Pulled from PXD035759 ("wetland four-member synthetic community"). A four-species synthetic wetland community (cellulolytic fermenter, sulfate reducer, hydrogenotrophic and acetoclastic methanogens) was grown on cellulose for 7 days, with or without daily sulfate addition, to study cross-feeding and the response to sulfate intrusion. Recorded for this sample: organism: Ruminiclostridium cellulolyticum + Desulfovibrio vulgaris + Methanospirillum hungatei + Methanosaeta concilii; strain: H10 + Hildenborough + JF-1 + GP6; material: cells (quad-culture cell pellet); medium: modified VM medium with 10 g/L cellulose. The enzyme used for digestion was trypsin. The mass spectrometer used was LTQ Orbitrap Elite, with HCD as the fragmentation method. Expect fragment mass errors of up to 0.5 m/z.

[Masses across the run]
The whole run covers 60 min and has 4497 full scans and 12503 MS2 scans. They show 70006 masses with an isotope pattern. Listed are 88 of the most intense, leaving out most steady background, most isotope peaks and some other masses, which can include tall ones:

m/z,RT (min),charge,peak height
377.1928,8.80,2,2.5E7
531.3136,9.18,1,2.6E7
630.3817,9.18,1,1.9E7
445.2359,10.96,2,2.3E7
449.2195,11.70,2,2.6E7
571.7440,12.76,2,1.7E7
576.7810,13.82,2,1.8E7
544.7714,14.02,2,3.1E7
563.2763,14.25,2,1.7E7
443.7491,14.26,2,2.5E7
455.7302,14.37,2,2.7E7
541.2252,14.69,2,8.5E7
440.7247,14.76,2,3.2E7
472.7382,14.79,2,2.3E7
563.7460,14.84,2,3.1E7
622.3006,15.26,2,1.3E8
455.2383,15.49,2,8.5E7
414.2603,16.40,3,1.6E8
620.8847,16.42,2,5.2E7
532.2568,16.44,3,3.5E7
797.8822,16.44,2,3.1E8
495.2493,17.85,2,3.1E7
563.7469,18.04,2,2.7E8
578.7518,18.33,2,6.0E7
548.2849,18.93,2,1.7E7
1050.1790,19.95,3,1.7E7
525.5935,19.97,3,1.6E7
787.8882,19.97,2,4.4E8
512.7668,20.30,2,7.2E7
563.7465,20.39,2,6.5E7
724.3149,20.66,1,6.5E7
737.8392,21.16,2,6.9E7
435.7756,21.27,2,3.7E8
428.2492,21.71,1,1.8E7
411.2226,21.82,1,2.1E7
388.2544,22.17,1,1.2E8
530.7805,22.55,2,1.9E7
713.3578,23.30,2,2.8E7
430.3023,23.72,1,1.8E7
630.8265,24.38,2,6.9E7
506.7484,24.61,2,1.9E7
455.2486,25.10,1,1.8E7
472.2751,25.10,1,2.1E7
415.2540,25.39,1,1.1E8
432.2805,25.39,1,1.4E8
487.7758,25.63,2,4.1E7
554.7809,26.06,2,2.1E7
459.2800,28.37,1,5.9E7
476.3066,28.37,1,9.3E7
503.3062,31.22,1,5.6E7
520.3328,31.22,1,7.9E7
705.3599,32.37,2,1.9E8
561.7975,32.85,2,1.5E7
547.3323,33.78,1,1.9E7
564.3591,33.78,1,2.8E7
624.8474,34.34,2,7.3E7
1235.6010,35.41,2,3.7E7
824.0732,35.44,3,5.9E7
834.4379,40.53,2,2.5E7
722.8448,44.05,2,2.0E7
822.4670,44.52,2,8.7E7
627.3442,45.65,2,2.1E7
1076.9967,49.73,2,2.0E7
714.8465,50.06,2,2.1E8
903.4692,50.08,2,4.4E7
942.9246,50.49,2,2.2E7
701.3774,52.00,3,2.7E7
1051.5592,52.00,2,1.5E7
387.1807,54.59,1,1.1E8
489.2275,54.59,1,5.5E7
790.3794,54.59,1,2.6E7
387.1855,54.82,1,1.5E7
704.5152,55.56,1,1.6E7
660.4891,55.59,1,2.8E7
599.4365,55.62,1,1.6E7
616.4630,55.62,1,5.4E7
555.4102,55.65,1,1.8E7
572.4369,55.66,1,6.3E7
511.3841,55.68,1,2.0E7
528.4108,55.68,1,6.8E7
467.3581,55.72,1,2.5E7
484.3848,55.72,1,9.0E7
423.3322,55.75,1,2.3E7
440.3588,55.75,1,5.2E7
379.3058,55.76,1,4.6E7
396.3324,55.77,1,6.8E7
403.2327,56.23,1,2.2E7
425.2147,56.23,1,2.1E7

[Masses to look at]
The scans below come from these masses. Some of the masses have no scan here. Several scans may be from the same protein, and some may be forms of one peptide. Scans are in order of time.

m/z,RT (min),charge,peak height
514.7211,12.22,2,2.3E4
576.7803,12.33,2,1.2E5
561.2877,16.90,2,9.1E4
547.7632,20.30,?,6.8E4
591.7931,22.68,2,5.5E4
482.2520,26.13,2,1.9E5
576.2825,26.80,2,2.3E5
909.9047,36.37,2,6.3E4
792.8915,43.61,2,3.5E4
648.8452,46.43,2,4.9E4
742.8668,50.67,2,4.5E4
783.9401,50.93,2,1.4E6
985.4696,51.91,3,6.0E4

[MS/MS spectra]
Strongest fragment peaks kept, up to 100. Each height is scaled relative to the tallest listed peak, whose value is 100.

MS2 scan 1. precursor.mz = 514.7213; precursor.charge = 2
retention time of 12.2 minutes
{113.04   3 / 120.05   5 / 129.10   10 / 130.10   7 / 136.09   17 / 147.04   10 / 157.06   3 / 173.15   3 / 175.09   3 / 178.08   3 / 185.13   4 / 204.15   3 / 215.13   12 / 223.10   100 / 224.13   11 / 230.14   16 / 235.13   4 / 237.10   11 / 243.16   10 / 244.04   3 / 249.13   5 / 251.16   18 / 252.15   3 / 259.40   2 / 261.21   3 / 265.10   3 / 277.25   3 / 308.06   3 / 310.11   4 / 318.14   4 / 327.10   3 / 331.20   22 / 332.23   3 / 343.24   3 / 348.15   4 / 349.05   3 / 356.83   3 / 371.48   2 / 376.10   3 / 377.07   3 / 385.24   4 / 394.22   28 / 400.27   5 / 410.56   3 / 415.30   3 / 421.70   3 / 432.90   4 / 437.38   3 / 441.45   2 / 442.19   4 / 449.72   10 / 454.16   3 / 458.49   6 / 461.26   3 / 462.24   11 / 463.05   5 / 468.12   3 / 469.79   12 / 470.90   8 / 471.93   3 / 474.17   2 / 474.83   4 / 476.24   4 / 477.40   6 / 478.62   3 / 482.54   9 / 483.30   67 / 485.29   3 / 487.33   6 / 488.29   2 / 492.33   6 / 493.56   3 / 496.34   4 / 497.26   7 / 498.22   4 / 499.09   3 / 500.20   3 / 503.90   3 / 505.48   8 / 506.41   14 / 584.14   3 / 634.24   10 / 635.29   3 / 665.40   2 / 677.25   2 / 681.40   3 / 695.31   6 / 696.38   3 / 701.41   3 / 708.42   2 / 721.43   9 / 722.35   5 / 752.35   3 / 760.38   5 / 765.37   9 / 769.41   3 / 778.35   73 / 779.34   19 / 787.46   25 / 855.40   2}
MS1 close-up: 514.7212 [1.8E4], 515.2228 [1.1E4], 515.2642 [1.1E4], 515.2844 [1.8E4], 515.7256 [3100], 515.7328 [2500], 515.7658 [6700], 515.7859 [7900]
Assigned peaks: 147.04 = y1 | 331.20 = y3 | 462.24 = y4 | 634.24 = y6 | 721.43 = y7 | 778.35 = y8 | 251.16 = b2 | 308.06 = b3 | 129.10 = y1-H2O | 760.38 = y8-H2O | 377.07 = b4-H2O | 223.10 = a2 | 136.09 = Imm-Y | 635.29 = y6 isotope | 722.35 = y7 isotope | 779.34 = y8 isotope
Hits: {"SYGSGDMPSK": "99%"}
Source protein: DNA polymerase III PolC-type (polC, B8I6E2)

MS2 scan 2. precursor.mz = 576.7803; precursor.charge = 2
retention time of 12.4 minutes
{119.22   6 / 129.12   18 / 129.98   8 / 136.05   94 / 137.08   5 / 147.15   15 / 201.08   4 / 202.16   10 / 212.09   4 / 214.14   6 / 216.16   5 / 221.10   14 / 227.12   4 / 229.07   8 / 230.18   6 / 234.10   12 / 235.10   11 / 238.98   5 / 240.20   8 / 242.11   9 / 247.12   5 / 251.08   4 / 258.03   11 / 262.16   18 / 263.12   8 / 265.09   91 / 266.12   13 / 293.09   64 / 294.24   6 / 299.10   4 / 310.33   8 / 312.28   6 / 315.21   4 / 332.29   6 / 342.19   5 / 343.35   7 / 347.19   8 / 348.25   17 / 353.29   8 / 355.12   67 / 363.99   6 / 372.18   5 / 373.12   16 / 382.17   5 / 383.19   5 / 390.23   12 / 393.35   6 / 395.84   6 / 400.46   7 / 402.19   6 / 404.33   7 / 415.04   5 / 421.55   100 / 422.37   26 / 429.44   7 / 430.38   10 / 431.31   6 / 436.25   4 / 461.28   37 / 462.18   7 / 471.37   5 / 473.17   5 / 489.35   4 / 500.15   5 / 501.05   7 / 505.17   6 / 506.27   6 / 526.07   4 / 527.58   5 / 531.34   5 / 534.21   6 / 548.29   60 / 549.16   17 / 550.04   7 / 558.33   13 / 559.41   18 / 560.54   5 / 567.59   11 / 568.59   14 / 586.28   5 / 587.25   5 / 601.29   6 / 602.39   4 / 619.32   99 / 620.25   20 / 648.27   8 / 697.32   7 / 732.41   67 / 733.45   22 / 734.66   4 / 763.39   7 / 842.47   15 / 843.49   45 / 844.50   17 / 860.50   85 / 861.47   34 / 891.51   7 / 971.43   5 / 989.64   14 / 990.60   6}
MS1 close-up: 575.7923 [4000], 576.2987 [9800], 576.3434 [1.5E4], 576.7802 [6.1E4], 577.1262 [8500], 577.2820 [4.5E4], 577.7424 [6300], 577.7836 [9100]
Assigned peaks: 147.15 = y1 | 262.16 = y2 | 390.23 = y3 | 461.28 = y4 | 548.29 = y5 | 619.32 = y6 | 310.33 = y6++ | 732.41 = y7 | 860.50 = y8 | 989.64 = y9 | 293.09 = b2 | 534.21 = b4 | 763.39 = b7 | 891.51 = b8 | 129.12 = y1-H2O | 372.18 = y3-H2O | 373.12 = y3-NH3 | 531.34 = y5-NH3 | 601.29 = y6-H2O | 842.47 = y8-H2O | 843.49 = y8-NH3 | 971.43 = y9-H2O | 587.25 = b5-H2O | 265.09 = a2 | 462.18 = y4 isotope | 549.16 = y5 isotope | 620.25 = y6 isotope | 733.45 = y7 isotope | 844.50 = y8-NH3 isotope | 861.47 = y8 isotope | 990.60 = y9 isotope
Hits: {"YEQLASAQDK": "99%"}
Source protein: Diguanylate cyclase with GAF sensor (Ccel_1885, B8I390)

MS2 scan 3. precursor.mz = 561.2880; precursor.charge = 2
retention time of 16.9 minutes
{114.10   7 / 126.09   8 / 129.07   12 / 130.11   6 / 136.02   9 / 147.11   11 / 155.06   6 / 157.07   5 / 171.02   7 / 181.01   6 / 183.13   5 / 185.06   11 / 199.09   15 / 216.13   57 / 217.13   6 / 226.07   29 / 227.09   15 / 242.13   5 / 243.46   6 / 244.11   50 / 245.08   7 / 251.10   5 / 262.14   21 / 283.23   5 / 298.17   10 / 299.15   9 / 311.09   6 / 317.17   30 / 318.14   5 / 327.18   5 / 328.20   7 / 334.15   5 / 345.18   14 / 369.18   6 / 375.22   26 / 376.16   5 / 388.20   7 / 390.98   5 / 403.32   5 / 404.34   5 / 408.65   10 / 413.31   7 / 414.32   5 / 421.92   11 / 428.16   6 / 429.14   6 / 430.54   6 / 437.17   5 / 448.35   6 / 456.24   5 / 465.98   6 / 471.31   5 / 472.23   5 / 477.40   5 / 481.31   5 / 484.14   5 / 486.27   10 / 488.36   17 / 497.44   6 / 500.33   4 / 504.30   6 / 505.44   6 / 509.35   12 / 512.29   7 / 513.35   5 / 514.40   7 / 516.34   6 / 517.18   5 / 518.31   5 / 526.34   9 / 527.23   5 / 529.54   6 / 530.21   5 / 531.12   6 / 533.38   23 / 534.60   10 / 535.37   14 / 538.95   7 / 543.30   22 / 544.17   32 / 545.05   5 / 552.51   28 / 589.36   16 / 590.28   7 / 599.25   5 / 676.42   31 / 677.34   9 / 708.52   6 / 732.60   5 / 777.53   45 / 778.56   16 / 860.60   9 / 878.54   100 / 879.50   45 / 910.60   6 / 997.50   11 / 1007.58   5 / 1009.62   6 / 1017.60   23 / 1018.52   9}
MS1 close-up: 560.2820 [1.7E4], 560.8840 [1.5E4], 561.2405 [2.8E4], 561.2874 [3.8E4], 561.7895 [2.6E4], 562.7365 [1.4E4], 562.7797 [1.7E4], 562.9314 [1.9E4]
Assigned peaks: 147.11 = y1 | 262.14 = y2 | 375.22 = y3 | 488.36 = y4 | 589.36 = y5 | 676.42 = y6 | 777.53 = y7 | 878.54 = y8 | 1007.58 = y9 | 244.11 = b2 | 345.18 = b3 | 533.38 = b5 | 129.07 = y1-H2O | 471.31 = y4-NH3 | 226.07 = b2-H2O | 327.18 = b3-H2O | 328.20 = b3-NH3 | 428.16 = b4-H2O | 216.13 = a2 | 317.17 = a3 | 860.60 = b8 or y8-H2O | 552.51 = p-H2O++ | 376.16 = y3 isotope | 590.28 = y5 isotope | 677.34 = y6 isotope | 778.56 = y7 isotope | 879.50 = y8 isotope
Hits: {"NETTSTILDK": "99%"}
Source protein: Hydroxyethylthiazole kinase (thiM, B8I3J5)

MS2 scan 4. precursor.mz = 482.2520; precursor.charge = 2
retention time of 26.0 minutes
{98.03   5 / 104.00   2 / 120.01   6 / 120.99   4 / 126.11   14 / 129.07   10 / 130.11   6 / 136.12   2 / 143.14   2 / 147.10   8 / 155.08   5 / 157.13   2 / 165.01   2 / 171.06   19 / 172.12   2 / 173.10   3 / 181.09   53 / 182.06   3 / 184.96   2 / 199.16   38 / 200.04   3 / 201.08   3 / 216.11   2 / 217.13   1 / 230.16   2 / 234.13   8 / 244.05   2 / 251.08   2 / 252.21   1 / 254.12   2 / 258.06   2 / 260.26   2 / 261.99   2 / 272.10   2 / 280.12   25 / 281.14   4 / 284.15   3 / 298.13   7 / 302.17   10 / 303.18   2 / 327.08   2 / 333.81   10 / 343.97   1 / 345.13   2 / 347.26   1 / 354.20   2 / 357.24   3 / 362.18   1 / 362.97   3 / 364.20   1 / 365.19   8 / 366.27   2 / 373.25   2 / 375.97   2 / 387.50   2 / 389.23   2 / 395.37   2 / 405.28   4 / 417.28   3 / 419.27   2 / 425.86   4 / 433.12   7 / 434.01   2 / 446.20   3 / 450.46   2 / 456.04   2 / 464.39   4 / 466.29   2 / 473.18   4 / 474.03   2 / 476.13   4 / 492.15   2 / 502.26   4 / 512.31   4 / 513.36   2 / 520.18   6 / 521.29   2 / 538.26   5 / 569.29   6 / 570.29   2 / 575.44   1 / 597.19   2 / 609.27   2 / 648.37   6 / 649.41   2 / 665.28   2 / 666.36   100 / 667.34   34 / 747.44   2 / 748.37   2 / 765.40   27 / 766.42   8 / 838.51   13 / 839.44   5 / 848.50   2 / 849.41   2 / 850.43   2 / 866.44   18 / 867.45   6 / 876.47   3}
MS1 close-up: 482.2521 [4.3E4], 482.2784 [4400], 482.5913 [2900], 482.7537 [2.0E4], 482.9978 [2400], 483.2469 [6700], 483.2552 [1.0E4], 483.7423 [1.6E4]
Assigned peaks: 147.10 = y1 | 234.13 = y2 | 365.19 = y3 | 512.31 = y4 | 569.29 = y5 | 666.36 = y6 | 333.81 = y6++ | 765.40 = y7 | 866.44 = y8 | 199.16 = b2 | 298.13 = b3 | 395.37 = b4 | 129.07 = y1-H2O | 216.11 = y2-H2O | 648.37 = y6-H2O | 848.50 = y8-H2O | 181.09 = b2-H2O | 280.12 = b3-H2O | 171.06 = a2 | 104.00 = Imm-M | 120.01 = Imm-F | 366.27 = y3 isotope | 513.36 = y4 isotope | 570.29 = y5 isotope | 649.41 = y6-H2O isotope | 667.34 = y6 isotope | 766.42 = y7 isotope | 867.45 = y8 isotope
Hits: {"PTVPGFMSK": "99%"}
Source protein: Radical SAM domain protein (Ccel_1046, B8I9E8)

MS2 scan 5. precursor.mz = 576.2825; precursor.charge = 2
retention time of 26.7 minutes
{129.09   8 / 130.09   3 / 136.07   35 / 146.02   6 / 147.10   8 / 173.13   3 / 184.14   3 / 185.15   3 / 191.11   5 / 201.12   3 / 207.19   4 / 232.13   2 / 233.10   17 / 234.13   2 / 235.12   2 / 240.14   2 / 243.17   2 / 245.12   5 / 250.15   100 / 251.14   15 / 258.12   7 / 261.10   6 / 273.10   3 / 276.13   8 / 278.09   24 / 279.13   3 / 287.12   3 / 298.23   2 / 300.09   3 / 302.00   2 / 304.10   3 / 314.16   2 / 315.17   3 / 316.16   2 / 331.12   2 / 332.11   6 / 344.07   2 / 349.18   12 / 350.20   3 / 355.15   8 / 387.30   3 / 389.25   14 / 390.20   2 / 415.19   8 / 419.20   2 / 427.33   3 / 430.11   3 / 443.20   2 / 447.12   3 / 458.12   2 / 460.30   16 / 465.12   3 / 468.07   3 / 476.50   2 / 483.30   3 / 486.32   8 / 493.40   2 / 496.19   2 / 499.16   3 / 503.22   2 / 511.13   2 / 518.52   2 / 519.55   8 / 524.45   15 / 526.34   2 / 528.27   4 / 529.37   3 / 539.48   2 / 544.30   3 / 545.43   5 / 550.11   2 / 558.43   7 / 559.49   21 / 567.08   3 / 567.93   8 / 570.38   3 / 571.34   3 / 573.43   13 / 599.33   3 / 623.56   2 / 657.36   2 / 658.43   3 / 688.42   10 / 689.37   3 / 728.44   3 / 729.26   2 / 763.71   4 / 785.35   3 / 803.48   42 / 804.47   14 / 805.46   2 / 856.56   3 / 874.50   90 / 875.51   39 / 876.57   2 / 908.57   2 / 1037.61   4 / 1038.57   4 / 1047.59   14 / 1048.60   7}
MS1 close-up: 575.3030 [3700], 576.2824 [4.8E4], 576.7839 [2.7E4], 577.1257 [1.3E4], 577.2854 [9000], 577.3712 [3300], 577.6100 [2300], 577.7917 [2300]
Assigned peaks: 147.10 = y1 | 276.13 = y2 | 389.25 = y3 | 460.30 = y4 | 573.43 = y5 | 688.42 = y6 | 803.48 = y7 | 874.50 = y8 | 1037.61 = y9 | 278.09 = b2 | 349.18 = b3 | 129.09 = y1-H2O | 258.12 = y2-H2O | 856.56 = y8-H2O | 261.10 = b2-NH3 | 331.12 = b3-H2O | 332.11 = b3-NH3 | 447.12 = b4-NH3 | 250.15 = a2 | 136.07 = Imm-Y | 350.20 = b3 isotope | 390.20 = y3 isotope | 689.37 = y6 isotope | 804.47 = y7 isotope | 875.51 = y8 isotope
Hits: {"NYADDIALEK": "99%"}
Source protein: 5-methylthioadenosine/S-adenosylhomocysteine deaminase (mtaD, B8I476)

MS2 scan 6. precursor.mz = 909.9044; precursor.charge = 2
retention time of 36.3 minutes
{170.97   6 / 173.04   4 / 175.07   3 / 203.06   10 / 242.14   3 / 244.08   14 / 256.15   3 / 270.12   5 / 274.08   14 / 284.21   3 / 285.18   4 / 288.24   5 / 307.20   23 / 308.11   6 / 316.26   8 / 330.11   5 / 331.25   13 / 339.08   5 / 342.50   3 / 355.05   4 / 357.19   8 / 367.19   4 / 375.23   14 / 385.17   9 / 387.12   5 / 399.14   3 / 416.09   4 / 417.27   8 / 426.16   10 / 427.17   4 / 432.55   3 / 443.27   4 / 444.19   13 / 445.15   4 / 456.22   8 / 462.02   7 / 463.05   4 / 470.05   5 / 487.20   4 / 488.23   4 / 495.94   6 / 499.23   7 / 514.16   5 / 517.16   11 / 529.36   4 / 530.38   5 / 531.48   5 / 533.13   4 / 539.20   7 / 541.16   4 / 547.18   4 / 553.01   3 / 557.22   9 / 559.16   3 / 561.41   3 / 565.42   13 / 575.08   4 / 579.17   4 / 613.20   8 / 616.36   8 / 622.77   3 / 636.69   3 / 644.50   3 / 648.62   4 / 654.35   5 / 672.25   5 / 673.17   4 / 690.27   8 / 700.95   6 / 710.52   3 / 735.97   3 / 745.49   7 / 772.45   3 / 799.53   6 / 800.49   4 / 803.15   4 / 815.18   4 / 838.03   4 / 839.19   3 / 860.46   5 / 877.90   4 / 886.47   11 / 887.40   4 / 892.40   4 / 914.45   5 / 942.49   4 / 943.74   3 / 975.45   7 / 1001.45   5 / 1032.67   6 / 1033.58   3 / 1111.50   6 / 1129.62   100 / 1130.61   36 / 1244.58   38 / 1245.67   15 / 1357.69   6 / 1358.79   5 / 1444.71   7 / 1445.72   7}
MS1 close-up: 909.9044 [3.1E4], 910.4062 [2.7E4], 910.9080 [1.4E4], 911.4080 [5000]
Assigned peaks: 244.08 = y2 | 331.25 = y3 | 517.16 = y4 | 616.36 = y5 | 745.49 = y6 | 860.46 = y7 | 975.45 = y8 | 1129.62 = y10 | 565.42 = y10++ | 1244.58 = y11 | 1357.69 = y12 | 1444.71 = y13 | 203.06 = b2 | 274.08 = b3 | 375.23 = b4 | 690.27 = b7 | 499.23 = y4-H2O | 1111.50 = y10-H2O | 256.15 = b3-H2O | 357.19 = b4-H2O | 444.19 = b5-H2O | 557.22 = b6-H2O | 672.25 = b7-H2O | 175.07 = a2 | 547.18 = a6 | 445.15 = b5-H2O isotope | 1130.61 = y10 isotope | 1245.67 = y11 isotope | 1358.79 = y12 isotope | 1445.72 = y13 isotope
Hits: {"SDATSLDPGDDQ[Deamidated]VWSPK": "99%"}
Source protein: cellulase (Ccel_0428, B8I5Z4)

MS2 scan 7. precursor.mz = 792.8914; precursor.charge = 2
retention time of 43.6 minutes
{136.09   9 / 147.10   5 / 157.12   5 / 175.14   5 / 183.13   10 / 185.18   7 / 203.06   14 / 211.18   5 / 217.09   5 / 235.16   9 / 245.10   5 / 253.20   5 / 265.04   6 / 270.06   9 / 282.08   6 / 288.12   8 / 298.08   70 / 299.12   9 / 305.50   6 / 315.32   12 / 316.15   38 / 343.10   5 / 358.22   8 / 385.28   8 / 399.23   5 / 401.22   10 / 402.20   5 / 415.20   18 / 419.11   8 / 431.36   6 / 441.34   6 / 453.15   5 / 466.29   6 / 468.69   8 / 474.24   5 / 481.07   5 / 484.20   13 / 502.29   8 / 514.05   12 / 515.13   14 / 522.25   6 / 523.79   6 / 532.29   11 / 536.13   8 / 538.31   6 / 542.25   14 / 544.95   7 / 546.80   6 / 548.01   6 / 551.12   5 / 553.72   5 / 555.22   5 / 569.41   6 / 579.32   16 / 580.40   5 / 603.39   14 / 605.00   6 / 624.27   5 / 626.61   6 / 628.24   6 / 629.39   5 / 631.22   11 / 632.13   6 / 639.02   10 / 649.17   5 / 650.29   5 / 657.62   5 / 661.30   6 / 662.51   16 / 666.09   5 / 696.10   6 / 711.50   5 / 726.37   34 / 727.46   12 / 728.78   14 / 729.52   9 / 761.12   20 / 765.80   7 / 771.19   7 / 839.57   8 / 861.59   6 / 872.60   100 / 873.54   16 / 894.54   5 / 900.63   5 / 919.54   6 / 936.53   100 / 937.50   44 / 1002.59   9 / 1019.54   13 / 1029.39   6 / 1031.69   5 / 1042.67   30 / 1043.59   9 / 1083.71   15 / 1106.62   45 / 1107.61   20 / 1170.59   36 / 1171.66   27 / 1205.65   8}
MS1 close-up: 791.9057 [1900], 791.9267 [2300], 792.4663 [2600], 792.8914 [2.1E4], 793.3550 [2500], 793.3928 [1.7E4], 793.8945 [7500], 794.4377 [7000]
Assigned peaks: 522.25 = y4 | 579.32 = y5 | 726.37 = y6 | 839.57 = y7 | 936.53 = y8 | 542.25 = y9++ | 1170.59 = y10 | 203.06 = b2 | 316.15 = b3 | 415.20 = b4 | 502.29 = b5 | 157.12 = y1-H2O | 919.54 = y8-NH3 | 185.18 = b2-H2O | 298.08 = b3-H2O | 484.20 = b5-H2O | 631.22 = b6-H2O | 288.12 = a3 | 474.24 = a5 | 580.40 = y5 isotope | 632.13 = b6-H2O isotope | 727.46 = y6 isotope | 937.50 = y8 isotope | 1171.66 = y10 isotope
Hits: {"DSLVSM[Oxidation]PIFGSIM[Oxidation]R": "99%"}
Source protein: Phospholipid/glycerol acyltransferase (Ccel_1316, B8I172)

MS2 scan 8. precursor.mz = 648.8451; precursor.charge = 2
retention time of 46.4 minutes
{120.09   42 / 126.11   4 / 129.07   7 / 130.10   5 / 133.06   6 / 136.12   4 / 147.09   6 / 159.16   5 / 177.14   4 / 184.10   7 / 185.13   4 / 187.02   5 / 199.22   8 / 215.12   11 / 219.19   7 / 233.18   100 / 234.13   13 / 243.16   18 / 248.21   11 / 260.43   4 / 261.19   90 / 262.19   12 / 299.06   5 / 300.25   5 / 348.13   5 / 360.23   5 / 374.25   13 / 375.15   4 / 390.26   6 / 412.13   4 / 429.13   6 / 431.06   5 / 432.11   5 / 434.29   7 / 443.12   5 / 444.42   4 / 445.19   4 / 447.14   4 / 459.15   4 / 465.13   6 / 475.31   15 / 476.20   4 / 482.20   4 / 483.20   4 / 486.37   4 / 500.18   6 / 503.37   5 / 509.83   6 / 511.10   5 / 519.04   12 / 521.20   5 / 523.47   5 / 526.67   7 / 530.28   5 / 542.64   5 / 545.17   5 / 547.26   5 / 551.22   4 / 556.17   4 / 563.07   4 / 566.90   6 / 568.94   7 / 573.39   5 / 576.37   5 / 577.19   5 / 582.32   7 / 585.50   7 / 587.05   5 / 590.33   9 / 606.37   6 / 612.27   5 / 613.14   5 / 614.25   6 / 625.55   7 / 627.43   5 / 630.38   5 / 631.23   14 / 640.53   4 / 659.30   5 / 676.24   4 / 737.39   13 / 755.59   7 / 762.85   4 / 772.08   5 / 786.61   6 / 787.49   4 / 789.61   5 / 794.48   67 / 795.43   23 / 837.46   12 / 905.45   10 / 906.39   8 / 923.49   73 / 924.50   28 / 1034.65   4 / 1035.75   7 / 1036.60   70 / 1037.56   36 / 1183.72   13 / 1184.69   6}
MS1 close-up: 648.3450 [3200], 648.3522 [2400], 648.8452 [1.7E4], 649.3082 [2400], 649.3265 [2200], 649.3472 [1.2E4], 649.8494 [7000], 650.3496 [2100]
Assigned peaks: 147.09 = y1 | 248.21 = y2 | 475.31 = y4 | 590.33 = y5 | 737.39 = y6 | 794.48 = y7 | 923.49 = y8 | 1036.60 = y9 | 519.04 = y9++ | 1183.72 = y10 | 261.19 = b2 | 374.25 = b3 | 503.37 = b4 | 905.45 = y8-H2O | 243.16 = b2-H2O | 233.18 = a2 | 120.09 = Imm-F | 375.15 = b3 isotope | 476.20 = y4 isotope | 795.43 = y7 isotope | 924.50 = y8 isotope | 1037.56 = y9 isotope | 1184.69 = y10 isotope
Hits: {"LFIEGFDNITK": "99%"}
Source protein: Phospholipid/glycerol acyltransferase (Ccel_1316, B8I172)

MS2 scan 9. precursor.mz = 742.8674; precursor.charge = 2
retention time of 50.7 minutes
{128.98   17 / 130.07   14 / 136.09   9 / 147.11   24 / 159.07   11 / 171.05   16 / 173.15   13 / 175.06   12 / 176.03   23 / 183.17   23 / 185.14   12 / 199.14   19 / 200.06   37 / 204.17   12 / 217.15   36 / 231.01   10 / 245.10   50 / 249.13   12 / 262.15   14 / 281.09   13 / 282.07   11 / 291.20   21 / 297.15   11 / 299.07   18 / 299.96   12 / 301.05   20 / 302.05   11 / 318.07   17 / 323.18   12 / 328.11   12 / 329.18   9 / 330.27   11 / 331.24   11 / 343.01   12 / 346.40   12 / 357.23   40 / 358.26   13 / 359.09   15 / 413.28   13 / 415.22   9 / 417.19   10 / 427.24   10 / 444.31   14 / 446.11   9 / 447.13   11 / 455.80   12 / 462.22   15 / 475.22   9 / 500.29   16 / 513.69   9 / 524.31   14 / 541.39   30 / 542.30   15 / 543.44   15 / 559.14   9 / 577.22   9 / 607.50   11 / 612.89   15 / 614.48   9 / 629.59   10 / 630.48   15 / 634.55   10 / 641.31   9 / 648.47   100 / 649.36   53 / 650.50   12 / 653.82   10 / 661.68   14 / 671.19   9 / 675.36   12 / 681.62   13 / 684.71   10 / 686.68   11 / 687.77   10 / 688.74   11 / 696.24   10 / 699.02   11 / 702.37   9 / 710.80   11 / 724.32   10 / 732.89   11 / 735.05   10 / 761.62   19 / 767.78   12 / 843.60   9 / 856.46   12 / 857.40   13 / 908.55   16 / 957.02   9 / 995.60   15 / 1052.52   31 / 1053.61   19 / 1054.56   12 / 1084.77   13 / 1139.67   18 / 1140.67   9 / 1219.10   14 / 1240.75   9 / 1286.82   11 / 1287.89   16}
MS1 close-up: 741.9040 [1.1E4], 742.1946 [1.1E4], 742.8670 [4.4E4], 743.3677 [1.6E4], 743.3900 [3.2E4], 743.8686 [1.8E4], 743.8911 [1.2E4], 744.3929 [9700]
Assigned peaks: 147.11 = y1 | 204.17 = y2 | 291.20 = y3 | 648.47 = y6 | 761.62 = y7 | 908.55 = y8 | 995.60 = y9 | 1052.52 = y10 | 1139.67 = y11 | 1240.75 = y12 | 245.10 = b2 | 577.22 = b6 | 724.32 = b7 | 328.11 = b3-H2O | 415.22 = b4-H2O | 559.14 = b6-H2O | 217.15 = a2 | 318.07 = a3 | 462.22 = a5 | 649.36 = y6 isotope | 1053.61 = y10 isotope | 1140.67 = y11 isotope
Hits: {"N[Deamidated]ETSGSFIPFISGK": "98%"}
Source protein: cellulase (Ccel_0428, B8I5Z4)

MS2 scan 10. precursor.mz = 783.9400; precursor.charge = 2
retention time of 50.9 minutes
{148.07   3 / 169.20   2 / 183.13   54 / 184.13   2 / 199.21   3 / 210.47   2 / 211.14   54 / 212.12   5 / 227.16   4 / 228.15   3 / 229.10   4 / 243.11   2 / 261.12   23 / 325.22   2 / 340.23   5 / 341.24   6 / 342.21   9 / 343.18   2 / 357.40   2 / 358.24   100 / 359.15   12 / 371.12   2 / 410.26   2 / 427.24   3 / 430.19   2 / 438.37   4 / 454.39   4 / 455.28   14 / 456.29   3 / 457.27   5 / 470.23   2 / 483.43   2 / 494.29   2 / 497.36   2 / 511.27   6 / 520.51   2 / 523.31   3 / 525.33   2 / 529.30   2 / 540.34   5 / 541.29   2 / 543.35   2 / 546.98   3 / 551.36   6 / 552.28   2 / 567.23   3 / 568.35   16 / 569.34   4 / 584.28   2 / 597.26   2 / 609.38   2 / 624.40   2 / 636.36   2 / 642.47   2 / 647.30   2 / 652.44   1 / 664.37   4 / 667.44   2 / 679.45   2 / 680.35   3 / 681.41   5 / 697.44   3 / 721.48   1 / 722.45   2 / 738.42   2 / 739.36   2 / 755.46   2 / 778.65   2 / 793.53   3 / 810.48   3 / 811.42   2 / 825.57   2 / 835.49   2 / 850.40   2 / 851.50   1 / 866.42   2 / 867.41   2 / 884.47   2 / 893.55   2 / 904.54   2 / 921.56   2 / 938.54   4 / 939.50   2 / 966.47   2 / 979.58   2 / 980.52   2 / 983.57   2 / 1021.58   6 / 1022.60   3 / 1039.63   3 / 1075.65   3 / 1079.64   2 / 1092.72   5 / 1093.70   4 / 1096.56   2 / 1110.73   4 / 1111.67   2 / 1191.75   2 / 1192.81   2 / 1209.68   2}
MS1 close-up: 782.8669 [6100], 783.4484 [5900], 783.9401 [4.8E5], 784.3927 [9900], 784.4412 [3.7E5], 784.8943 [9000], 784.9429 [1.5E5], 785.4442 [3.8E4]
Assigned peaks: 148.07 = y1 | 261.12 = y2 | 358.24 = y3 | 457.27 = y4 | 227.16 = b2 | 341.24 = b3 | 455.28 = b4 | 568.35 = b5 | 681.41 = b6 | 810.48 = b7 | 938.54 = b8 | 1039.63 = b9 | 1110.73 = b10 | 340.23 = y3-H2O | 438.37 = b4-NH3 | 551.36 = b5-NH3 | 664.37 = b6-NH3 | 793.53 = b7-NH3 | 921.56 = b8-NH3 | 1021.58 = b9-H2O | 199.21 = a2 | 427.24 = a4 | 540.34 = a5 | 359.15 = y3 isotope | 456.29 = b4 isotope | 552.28 = b5-NH3 isotope | 569.34 = b5 isotope | 811.42 = b7 isotope | 939.50 = b8 isotope | 1111.67 = b10 isotope
Hits: {"IINNILEQTAVPLE": "99%"}
Source protein: ATPase associated with various cellular activities AAA_3 (Ccel_2538, B8I6A1)

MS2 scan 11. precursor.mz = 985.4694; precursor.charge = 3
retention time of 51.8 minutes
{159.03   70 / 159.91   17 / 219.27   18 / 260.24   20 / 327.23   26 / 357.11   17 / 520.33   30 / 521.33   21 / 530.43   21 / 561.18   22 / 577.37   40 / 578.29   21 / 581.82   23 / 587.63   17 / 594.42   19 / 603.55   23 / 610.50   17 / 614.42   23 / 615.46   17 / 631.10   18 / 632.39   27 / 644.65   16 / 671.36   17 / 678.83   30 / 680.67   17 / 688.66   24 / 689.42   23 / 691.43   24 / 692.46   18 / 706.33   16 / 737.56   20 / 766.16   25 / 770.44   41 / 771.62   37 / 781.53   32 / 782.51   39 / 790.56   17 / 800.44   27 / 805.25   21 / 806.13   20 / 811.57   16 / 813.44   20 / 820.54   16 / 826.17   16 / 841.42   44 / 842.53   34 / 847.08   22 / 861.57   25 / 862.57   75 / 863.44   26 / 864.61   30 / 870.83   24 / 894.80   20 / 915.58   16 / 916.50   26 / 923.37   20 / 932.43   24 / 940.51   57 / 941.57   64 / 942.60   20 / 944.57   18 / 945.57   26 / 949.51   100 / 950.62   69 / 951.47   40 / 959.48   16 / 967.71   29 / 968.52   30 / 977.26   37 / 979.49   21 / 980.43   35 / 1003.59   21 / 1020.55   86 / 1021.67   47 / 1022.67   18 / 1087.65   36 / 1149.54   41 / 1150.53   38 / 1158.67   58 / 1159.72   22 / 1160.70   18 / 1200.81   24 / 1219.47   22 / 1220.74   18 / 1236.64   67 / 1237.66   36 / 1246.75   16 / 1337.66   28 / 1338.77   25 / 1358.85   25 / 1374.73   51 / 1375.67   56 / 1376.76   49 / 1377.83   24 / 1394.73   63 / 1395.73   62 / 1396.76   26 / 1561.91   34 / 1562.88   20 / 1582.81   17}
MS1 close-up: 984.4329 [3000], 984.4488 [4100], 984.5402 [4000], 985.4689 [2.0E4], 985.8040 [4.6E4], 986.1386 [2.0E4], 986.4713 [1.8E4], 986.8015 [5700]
Assigned peaks: 260.24 = y2 | 520.33 = y4 | 577.37 = y5 | 691.43 = y6 | 862.57 = y8 | 949.51 = y9 | 1020.55 = y10 | 1149.54 = y11 | 1236.64 = y12 | 1337.66 = y13 | 1394.73 = y14 | 614.42 = b5 | 671.36 = b6 | 770.44 = b7 | 841.42 = b8 | 940.51 = b9 | 1087.65 = b10 | 1158.67 = b11 | 1374.73 = b13 | 800.44 = b15-H2O++ | 813.44 = a8 | 1003.59 = b19++ or y10-NH3 | 979.49 = p-H2O+++ | 159.03 = Imm-W | 863.44 = y8 isotope | 950.62 = y9 isotope | 1021.67 = y10 isotope | 1159.72 = b11 isotope | 1237.66 = y12 isotope | 1338.77 = y13 isotope | 1395.73 = y14 isotope
Hits: {"YALEHGVAVFASEWGTSEASGNNGPYLK": "99%"}
Source protein: cellulase (Ccel_0428, B8I5Z4)

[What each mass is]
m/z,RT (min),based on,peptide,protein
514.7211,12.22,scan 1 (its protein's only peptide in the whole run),SYGSGDMPSK,polC (rests on one peptide)
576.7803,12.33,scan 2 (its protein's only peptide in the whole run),YEQLASAQDK,Diguanylate cyclase with GAF sensor (B8I390) (rests on one peptide)
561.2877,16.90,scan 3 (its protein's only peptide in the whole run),NETTSTILDK,thiM (rests on one peptide)
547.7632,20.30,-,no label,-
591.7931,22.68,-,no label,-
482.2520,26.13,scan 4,PTVPGFMSK,Radical SAM domain protein (B8I9E8)
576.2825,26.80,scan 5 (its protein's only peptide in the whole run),NYADDIALEK,mtaD (rests on one peptide)
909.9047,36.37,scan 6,SDATSLDPGDDQ[Deamidated]VWSPK,cellulase (B8I5Z4)
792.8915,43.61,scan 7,DSLVSM[Oxidation]PIFGSIM[Oxidation]R,Phospholipid/glycerol acyltransferase (B8I172)
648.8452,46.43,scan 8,LFIEGFDNITK,Phospholipid/glycerol acyltransferase (B8I172)
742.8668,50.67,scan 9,N[Deamidated]ETSGSFIPFISGK,cellulase (B8I5Z4)
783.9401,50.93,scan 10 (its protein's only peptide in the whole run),IINNILEQTAVPLE,ATPase associated with various cellular activities AAA_3 (B8I6A1) (rests on one peptide)
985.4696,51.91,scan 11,YALEHGVAVFASEWGTSEASGNNGPYLK,cellulase (B8I5Z4)

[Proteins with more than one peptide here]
- Scans 6, 9 and 11: 3 peptides of cellulase (Ccel_0428, B8I5Z4). These scans cover residues 275-302 and 327-357 of its 930 residues.
- Scans 7 and 8: 2 peptides of Phospholipid/glycerol acyltransferase (Ccel_1316, B8I172). These scans cover residues 76-86 and 122-135 of its 265 residues.